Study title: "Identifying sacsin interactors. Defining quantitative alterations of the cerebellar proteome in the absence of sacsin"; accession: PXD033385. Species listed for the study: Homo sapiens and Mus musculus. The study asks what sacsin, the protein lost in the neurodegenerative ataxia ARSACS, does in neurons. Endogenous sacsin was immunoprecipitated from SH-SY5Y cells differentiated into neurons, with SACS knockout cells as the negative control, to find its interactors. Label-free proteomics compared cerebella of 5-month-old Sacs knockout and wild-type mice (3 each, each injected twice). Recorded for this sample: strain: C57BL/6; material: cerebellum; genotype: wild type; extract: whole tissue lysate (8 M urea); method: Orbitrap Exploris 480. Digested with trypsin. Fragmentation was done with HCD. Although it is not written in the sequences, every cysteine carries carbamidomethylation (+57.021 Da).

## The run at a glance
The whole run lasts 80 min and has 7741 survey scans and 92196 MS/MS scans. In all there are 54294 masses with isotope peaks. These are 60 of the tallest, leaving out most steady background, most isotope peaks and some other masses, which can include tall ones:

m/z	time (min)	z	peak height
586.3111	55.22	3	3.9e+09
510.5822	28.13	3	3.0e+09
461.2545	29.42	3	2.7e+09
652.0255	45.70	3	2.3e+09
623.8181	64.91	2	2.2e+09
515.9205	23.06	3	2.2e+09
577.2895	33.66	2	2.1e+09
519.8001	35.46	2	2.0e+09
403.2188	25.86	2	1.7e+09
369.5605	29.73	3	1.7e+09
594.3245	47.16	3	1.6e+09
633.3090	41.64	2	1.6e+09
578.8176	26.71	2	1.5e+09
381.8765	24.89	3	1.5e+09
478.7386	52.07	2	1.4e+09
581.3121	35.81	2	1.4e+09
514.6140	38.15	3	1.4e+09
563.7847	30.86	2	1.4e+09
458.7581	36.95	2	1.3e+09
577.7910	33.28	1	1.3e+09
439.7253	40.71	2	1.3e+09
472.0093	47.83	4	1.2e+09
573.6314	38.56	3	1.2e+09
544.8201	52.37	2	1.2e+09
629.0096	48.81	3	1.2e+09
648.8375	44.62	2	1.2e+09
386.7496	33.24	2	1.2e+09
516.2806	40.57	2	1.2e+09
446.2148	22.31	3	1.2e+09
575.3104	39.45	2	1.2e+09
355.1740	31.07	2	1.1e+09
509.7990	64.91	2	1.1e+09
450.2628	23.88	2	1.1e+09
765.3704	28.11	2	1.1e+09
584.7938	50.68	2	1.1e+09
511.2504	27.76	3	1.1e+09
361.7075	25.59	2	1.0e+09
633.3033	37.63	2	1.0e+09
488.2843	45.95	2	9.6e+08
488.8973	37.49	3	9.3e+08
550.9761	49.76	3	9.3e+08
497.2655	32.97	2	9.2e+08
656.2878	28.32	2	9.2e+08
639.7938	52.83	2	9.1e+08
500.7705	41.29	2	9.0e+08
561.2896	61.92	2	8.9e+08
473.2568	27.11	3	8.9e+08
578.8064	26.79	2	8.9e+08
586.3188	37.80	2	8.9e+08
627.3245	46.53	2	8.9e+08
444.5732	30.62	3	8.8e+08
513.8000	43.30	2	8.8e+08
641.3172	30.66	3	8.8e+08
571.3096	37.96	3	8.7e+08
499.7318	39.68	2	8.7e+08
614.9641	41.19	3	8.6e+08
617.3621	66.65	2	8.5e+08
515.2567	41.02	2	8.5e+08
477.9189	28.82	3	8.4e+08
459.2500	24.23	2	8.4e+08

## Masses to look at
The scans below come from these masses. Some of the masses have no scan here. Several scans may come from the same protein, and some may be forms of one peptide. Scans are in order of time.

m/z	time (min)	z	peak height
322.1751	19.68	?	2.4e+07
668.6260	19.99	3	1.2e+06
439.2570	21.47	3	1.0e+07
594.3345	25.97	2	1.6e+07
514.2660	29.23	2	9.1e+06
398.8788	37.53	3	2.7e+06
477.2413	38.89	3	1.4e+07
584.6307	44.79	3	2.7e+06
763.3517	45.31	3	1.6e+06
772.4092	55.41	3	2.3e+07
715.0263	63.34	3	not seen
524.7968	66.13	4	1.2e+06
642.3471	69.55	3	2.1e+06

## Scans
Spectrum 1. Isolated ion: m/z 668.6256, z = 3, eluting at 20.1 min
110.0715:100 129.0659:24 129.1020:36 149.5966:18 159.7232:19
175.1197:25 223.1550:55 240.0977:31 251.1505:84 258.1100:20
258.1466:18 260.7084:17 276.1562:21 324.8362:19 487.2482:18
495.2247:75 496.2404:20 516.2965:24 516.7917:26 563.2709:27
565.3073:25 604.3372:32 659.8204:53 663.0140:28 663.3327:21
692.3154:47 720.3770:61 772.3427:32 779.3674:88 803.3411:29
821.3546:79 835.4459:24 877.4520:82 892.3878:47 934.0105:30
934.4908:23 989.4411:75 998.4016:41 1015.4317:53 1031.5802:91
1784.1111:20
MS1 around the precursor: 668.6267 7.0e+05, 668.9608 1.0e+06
Shortlist:
#1 [Acetyl]-SQKQEEENPAEETGEEK 0.99
Peak assignments: 276.1562 is y2+; 563.2709 is y5+; 692.3154 is y6+; 821.3546 is y7+; 892.3878 is y8+; 989.4411 is y9+; 495.2247 is y9++; 258.1100 is b2+; 772.3427 is b6+; 1015.4317 is b8+; 129.1020 is y1-H2O+; 258.1466 is y2-H2O+; 803.3411 is y7-H2O+; 240.0977 is b2-H2O+; 998.4016 is b8-NH3+

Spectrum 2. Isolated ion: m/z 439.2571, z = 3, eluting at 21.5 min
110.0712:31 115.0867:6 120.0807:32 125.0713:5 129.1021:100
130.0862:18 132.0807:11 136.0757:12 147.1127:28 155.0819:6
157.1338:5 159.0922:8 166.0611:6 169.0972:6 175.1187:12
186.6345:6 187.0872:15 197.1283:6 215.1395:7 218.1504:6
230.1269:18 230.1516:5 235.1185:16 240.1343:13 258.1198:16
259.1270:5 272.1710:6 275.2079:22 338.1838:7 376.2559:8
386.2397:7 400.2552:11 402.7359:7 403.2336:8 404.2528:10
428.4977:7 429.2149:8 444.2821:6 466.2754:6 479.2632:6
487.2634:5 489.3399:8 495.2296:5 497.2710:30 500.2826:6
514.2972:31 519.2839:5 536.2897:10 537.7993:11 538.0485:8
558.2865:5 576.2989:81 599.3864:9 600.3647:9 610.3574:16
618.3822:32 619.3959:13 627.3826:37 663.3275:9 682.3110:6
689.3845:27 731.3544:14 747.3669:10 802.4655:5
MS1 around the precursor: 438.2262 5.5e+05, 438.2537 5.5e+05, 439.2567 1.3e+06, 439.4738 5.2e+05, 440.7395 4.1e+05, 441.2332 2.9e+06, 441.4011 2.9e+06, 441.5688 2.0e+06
Shortlist:
#1 KATVNLLGDEKK 0.99
Peak assignments: 147.1127 is y1+; 275.2079 is y2+; 404.2528 is y3+; 576.2989 is y5+; 689.3845 is y6+; 802.4655 is y7+; 400.2552 is b4+; 514.2972 is b5+; 627.3826 is b6+; 129.1021 is y1-H2O+; 130.0862 is y1-NH3+; 386.2397 is y3-H2O+; 558.2865 is y5-H2O+; 497.2710 is b5-NH3+; 610.3574 is b6-NH3+; 599.3864 is a6+

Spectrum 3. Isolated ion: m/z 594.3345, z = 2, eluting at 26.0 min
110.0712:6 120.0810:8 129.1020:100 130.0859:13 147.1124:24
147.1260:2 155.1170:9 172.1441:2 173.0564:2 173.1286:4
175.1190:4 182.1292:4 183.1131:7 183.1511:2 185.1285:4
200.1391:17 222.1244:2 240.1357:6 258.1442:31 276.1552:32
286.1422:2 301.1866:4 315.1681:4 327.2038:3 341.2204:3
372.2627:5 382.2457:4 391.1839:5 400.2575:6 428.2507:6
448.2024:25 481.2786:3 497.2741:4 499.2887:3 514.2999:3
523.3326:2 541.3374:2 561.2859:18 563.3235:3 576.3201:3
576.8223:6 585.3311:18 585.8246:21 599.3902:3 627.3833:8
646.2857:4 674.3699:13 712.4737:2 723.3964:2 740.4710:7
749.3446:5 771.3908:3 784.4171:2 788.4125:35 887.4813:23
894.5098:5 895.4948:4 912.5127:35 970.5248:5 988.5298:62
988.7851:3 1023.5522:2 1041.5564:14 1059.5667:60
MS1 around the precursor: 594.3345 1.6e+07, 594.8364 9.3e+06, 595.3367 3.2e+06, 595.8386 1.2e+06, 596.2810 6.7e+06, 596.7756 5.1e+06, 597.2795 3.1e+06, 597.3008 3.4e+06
Relative to scan 2, the neutral mass is about 128.10 Da lighter. Recurring here: scan 2's b4+, b5+, b6+ and y1+. Moved by the same mass: scan 2's y3+ to 276.1552 (y2+ here), y5+ to 448.2024 (y4+ here), y6+ to 561.2859 (y5+ here), y7+ to 674.3699 (y6+ here).
Shortlist:
#1 KATVNLLGDEK 0.99
Peak assignments: 147.1124 is y1+; 276.1552 is y2+; 391.1839 is y3+; 448.2024 is y4+; 561.2859 is y5+; 674.3699 is y6+; 788.4125 is y7+; 887.4813 is y8+; 988.5298 is y9+; 1059.5667 is y10+; 200.1391 is b2+; 301.1866 is b3+; 400.2575 is b4+; 514.2999 is b5+; 627.3833 is b6+; 740.4710 is b7+; 912.5127 is b9+; 1041.5564 is b10+; 129.1020 is y1-H2O+; 130.0859 is y1-NH3+; 258.1442 is y2-H2O+; 771.3908 is y7-NH3+; 970.5248 is y9-H2O+; 182.1292 is b2-H2O+; 183.1131 is b2-NH3+; 382.2457 is b4-H2O+; 497.2741 is b5-NH3+; 894.5098 is b9-H2O+; 895.4948 is b9-NH3+; 1023.5522 is b10-H2O+; 172.1441 is a2+; 372.2627 is a4+; 599.3902 is a6+; 712.4737 is a7+; 585.3311 is precursor-H2O++; 585.8246 is precursor-NH3++; 173.0564 is internal GD; 315.1681 is internal TVN; 327.2038 is internal VNL; 341.2204 is internal NLL; 428.2507 is internal TVNL

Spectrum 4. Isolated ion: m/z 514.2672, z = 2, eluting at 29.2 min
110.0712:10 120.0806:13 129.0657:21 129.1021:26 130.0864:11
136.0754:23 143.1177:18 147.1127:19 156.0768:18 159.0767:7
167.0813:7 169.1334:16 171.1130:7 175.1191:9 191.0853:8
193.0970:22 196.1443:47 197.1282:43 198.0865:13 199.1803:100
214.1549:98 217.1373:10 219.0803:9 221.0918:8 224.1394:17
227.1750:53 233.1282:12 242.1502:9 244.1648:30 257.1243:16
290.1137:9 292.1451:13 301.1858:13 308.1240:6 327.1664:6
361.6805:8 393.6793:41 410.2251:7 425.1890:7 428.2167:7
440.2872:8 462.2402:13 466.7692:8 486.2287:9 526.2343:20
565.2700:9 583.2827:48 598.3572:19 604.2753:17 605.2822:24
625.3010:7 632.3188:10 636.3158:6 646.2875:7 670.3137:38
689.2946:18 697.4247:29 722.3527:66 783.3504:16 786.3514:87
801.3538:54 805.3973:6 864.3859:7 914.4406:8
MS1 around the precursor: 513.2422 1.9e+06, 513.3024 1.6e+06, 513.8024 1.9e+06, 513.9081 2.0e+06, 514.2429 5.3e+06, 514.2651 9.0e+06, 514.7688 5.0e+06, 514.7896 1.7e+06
Shortlist:
#1 LLMSPTQTH 0.99
Peak assignments: 156.0768 is y1+; 257.1243 is y2+; 486.2287 is y4+; 583.2827 is y5+; 292.1451 is y5++; 670.3137 is y6+; 801.3538 is y7+; 914.4406 is y8+; 227.1750 is b2+; 565.2700 is y5-H2O+; 783.3504 is y7-H2O+; 199.1803 is a2+; 327.1664 is internal PTQ; 428.2167 is internal PTQT; 110.0712 is H immonium

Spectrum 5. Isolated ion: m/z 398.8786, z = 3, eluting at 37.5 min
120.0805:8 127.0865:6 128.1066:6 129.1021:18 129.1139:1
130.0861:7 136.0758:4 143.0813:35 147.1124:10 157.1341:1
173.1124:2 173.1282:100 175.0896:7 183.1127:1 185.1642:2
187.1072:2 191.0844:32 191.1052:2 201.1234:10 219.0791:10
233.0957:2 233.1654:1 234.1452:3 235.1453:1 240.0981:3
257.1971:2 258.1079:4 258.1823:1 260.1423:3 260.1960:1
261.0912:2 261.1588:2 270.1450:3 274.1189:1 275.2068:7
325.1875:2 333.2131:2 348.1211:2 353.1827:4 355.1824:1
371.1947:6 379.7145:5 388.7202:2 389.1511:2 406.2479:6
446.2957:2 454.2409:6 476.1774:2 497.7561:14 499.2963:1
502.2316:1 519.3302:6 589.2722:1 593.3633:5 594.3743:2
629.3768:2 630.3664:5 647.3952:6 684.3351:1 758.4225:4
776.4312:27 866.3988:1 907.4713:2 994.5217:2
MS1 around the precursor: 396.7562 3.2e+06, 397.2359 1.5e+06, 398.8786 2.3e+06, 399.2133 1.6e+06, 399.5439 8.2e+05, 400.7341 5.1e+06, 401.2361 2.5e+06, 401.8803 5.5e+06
Shortlist:
#1 SISMEQLMKK 0.99
Peak assignments: 147.1124 is y1+; 275.2068 is y2+; 406.2479 is y3+; 519.3302 is y4+; 647.3952 is y5+; 776.4312 is y6+; 388.7202 is y6++; 907.4713 is y7+; 454.2409 is y7++; 497.7561 is y8++; 201.1234 is b2+; 129.1021 is y1-H2O+; 130.0861 is y1-NH3+; 257.1971 is y2-H2O+; 258.1823 is y2-NH3+; 630.3664 is y5-NH3+; 758.4225 is y6-H2O+; 379.7145 is y6-H2O++; 183.1127 is b2-H2O+; 270.1450 is b3-H2O+; 173.1282 is a2+; 191.0844 is internal SM-CO; 219.0791 is internal SM; 233.0957 is internal ME-CO; 240.0981 is internal EQ-H2O; 258.1079 is internal EQ; 260.1423 is internal MK; 261.0912 is internal ME; 348.1211 is internal SME; 353.1827 is internal EQL-H2O; 371.1947 is internal EQL; 389.1511 is internal MEQ; 476.1774 is internal SMEQ; 502.2316 is internal MEQL

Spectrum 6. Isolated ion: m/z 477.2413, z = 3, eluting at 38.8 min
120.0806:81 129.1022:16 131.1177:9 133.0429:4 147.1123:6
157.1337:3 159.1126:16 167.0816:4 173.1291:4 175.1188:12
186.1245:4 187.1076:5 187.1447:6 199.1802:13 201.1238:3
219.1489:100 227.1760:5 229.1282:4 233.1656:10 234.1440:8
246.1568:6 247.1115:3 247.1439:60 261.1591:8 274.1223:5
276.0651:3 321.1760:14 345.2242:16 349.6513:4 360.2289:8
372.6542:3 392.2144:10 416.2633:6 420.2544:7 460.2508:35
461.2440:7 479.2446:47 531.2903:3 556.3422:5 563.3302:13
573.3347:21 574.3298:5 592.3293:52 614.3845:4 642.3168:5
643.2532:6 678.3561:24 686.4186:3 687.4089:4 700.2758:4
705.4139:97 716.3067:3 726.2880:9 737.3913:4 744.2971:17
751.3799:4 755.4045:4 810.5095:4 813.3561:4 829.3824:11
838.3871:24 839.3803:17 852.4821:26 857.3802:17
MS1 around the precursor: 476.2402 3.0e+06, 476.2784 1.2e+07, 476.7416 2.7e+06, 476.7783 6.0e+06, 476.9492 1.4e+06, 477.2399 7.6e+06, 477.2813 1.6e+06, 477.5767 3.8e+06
Shortlist:
#1 [Glu->pyro-Glu]-EMDRETLIDVAR 0.45
Peak assignments: 175.1188 is y1+; 246.1568 is y2+; 345.2242 is y3+; 460.2508 is y4+; 573.3347 is y5+; 686.4186 is y6+; 643.2532 is b5+; 744.2971 is b6+; 372.6542 is b6++; 857.3802 is b7+; 229.1282 is y2-NH3+; 726.2880 is b6-H2O+; 716.3067 is a6+; 829.3824 is a7+

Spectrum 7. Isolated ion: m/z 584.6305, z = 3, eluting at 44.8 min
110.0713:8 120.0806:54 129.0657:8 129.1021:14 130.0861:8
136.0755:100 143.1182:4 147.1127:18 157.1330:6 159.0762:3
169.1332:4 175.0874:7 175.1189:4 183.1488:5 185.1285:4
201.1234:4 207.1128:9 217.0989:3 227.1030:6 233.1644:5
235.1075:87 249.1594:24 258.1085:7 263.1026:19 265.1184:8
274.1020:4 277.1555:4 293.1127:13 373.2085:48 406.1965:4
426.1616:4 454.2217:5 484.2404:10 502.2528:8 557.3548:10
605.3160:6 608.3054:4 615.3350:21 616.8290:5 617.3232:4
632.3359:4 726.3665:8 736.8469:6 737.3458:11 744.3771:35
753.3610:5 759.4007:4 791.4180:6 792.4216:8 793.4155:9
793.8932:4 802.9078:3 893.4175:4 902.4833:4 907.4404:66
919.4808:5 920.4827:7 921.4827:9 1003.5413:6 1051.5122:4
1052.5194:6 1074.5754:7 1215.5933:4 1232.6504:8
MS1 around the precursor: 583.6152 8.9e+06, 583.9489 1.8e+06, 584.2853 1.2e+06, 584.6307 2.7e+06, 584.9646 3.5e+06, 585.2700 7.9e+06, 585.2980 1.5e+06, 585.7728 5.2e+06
Shortlist:
#1 FSDAVSAATDEERLIK 0.90
Peak assignments: 147.1127 is y1+; 902.4833 is y7+; 1003.5413 is y8+; 1074.5754 is y9+; 1232.6504 is y11+; 616.8290 is y11++; 759.4007 is y14++; 802.9078 is y15++; 235.1075 is b2+; 129.1021 is y1-H2O+; 130.0861 is y1-NH3+; 608.3054 is y11-NH3++; 793.8932 is y15-H2O++; 217.0989 is b2-H2O+; 207.1128 is a2+; 274.1020 is internal SDA; 120.0806 is F immonium
Probable second peptide in the scan: DFYELEPEK/2 at m/z 585.27, with 263.1026 is b2+; 373.2085 is y3+; 502.2528 is y4+; 615.3350 is y5+; 744.3771 is y6+; 907.4404 is y7+

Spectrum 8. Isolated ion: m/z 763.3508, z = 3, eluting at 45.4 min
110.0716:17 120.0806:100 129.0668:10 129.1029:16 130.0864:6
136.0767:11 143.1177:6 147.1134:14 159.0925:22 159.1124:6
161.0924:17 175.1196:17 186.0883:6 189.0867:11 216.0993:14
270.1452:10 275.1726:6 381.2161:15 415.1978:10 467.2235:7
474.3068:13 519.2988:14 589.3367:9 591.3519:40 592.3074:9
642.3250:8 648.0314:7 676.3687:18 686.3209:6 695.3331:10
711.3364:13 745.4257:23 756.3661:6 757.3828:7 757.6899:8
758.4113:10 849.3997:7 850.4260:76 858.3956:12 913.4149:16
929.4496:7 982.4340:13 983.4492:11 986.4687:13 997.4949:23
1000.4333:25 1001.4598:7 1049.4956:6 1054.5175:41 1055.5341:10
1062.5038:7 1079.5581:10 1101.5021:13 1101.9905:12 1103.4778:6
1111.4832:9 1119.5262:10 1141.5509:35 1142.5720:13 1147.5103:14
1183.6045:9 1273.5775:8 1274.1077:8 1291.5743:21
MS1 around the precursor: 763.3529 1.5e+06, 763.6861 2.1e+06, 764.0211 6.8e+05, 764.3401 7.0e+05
Shortlist:
#1 EERPAQSDSFSGFSSSDSVLR 0.99
Peak assignments: 175.1196 is y1+; 474.3068 is y4+; 589.3367 is y5+; 676.3687 is y6+; 850.4260 is y8+; 997.4949 is y9+; 1054.5175 is y10+; 1141.5509 is y11+; 415.1978 is b3+; 711.3364 is b6+; 913.4149 is b8+; 1000.4333 is b9+; 1147.5103 is b10+; 1291.5743 is b12+; 982.4340 is b9-H2O+; 757.6899 is precursor-NH3+++; 216.0993 is internal QS; 120.0806 is F immonium

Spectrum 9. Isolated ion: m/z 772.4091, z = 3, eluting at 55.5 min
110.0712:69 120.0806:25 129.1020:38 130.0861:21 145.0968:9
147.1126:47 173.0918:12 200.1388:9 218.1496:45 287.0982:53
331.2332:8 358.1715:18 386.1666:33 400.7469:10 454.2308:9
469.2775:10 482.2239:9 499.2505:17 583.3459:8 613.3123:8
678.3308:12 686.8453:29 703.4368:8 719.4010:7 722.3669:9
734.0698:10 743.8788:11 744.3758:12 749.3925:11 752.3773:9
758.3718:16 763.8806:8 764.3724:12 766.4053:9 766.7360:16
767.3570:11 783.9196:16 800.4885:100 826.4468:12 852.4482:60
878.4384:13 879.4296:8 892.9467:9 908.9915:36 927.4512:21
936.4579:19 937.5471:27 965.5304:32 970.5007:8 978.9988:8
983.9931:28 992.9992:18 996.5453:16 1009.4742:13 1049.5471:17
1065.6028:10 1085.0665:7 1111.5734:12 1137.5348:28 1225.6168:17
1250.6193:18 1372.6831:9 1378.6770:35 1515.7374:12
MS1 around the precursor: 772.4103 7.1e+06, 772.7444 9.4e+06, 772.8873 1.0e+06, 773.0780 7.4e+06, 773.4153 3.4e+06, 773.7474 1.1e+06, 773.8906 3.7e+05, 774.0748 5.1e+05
Shortlist:
#1 DGNVLLHEMQIQHPTASLIAK 0.70
#2 DGNVLLHEMQIQHPTASIIAK 0.30
The sequence fits with Ile and with Leu.
Peak assignments, taking the likeliest candidate: 147.1126 is y1+; 218.1496 is y2+; 331.2332 is y3+; 703.4368 is y7+; 800.4885 is y8+; 400.7469 is y8++; 937.5471 is y9+; 469.2775 is y9++; 1065.6028 is y10+; 719.4010 is y13++; 783.9196 is y14++; 852.4482 is y15++; 908.9915 is y16++; 965.5304 is y17++; 734.0698 is y20+++; 287.0982 is b3+; 386.1666 is b4+; 499.2505 is b5+; 749.3925 is b7+; 878.4384 is b8+; 1009.4742 is b9+; 1137.5348 is b10+; 1250.6193 is b11+; 1378.6770 is b12+; 1515.7374 is b13+; 758.3718 is b13++; 892.9467 is b16++; 936.4579 is b17++; 992.9992 is b18++; 1049.5471 is b19++; 1085.0665 is b20++; 129.1020 is y1-H2O+; 130.0861 is y1-NH3+; 200.1388 is y2-H2O+; 482.2239 is b5-NH3+; 927.4512 is b17-H2O++; 983.9931 is b18-H2O++; 358.1715 is a4+; 766.4053 is precursor-H2O+++; 766.7360 is precursor-NH3+++; 145.0968 is internal TA-CO; 173.0918 is internal TA; 583.3459 is internal PTASLI; 110.0712 is H immonium

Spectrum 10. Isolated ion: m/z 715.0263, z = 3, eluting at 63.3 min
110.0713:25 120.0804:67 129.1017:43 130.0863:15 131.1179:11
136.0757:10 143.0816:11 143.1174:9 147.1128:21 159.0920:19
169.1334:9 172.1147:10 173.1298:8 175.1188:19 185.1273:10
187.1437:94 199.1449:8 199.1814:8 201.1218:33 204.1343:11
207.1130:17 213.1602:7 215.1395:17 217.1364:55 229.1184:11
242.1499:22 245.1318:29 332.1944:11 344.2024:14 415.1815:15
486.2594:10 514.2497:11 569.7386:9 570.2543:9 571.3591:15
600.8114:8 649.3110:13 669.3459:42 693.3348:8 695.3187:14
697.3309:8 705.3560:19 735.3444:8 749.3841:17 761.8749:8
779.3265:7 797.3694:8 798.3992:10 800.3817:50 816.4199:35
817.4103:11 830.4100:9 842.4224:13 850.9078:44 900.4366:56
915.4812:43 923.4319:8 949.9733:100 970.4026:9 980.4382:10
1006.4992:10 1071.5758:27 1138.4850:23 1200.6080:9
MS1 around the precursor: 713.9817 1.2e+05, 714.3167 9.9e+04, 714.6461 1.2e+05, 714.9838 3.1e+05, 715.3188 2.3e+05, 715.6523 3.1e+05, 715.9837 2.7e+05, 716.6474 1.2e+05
Shortlist:
#1 MIVVTPNRTMSDFTVFER 0.90
Peak assignments: 175.1188 is y1+; 798.3992 is y6+; 800.3817 is y13++; 850.9078 is y14++; 900.4366 is y15++; 949.9733 is y16++; 1006.4992 is y17++; 245.1318 is b2+; 344.2024 is b3+; 217.1364 is a2+; 120.0804 is F immonium

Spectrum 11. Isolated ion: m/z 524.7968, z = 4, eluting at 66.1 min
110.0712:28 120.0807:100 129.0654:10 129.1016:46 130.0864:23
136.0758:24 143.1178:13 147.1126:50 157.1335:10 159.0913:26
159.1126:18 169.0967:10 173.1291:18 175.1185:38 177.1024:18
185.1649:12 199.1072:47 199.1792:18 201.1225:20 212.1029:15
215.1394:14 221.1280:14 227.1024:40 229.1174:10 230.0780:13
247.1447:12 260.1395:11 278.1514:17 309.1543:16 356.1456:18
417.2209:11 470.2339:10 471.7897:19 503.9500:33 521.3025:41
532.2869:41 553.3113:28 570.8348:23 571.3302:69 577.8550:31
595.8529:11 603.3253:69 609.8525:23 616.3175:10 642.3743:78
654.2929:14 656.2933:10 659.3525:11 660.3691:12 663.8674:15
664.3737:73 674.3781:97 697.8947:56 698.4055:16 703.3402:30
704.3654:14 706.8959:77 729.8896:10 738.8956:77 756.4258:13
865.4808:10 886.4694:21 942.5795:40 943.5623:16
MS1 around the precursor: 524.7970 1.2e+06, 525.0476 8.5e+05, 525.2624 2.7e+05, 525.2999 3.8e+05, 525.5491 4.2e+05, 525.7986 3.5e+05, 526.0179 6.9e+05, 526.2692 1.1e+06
Shortlist:
#1 RIFDAVGFTFPNRLLTTK 0.90
Peak assignments: 147.1126 is y1+; 942.5795 is y8+; 471.7897 is y8++; 595.8529 is y10++; 697.8947 is y12++; 532.2869 is b4+; 603.3253 is b5+; 129.1016 is y1-H2O+; 130.0864 is y1-NH3+; 660.3691 is y11-H2O++; 865.4808 is b15-H2O++; 120.0807 is F immonium

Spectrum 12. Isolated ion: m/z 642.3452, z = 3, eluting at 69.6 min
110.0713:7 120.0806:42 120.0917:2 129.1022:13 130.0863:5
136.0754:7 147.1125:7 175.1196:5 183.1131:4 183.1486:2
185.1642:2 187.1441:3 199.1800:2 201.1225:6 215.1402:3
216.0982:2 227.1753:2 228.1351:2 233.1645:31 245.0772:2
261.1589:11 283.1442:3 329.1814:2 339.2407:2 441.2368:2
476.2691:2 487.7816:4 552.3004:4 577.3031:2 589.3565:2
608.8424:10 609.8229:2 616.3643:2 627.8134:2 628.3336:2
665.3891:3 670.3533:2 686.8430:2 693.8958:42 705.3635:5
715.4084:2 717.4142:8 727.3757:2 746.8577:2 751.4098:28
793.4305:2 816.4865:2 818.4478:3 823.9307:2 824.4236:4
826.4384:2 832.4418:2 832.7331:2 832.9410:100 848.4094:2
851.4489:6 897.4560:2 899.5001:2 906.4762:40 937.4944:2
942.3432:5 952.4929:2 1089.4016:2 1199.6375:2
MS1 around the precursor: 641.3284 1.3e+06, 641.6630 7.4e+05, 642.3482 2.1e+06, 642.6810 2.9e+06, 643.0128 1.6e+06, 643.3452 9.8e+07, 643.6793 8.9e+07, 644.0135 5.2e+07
Shortlist:
#1 IFYDGILERIPNTAFR 0.99
Peak assignments: 175.1196 is y1+; 705.3635 is y6+; 818.4478 is y7+; 487.7816 is y8++; 552.3004 is y9++; 608.8424 is y10++; 665.3891 is y11++; 693.8958 is y12++; 751.4098 is y13++; 832.9410 is y14++; 906.4762 is y15++; 261.1589 is b2+; 1199.6375 is y10-NH3+; 823.9307 is y14-H2O++; 824.4236 is y14-NH3++; 793.4305 is b14-H2O++; 233.1645 is a2+; 199.1800 is internal IL-CO; 216.0982 is internal NT; 227.1753 is internal IL; 120.0806 is F immonium; 136.0754 is Y immonium

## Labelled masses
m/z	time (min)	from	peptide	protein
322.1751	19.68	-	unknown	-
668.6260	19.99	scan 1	[Acetyl]-SQKQEEENPAEETGEEK	Ensa
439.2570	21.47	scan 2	KATVNLLGDEKK	Reep5
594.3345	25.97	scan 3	KATVNLLGDEK	Reep5
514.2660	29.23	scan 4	LLMSPTQTH	Pclo
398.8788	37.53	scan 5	SISMEQLMKK	Pclo
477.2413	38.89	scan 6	[Glu->pyro-Glu]-EMDRETLIDVAR (only a guess)	Cct6a, if the peptide is right
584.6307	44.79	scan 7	FSDAVSAATDEERLIK	Arhgap32
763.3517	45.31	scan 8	EERPAQSDSFSGFSSSDSVLR	Rftn2
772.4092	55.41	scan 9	DGNVLLHEMQIQHPTASLIAK (I or L uncertain)	Cct6a (or a close relative)
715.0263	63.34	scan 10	MIVVTPNRTMSDFTVFER	Mios
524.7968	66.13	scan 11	RIFDAVGFTFPNRLLTTK	Ncdn
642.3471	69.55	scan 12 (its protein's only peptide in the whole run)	IFYDGILERIPNTAFR	Nat8l (rests on one peptide)

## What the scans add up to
- Scans 2 and 3: 2 peptides of Receptor expression-enhancing protein (Reep5, G3X8R0). These scans cover residues 176-187 of its 189 residues.
- Scans 4 and 5: 2 peptides of Protein piccolo (Pclo, Q9QYX7). These scans cover residues 4704-4713 and 5060-5068 of its 5068 residues.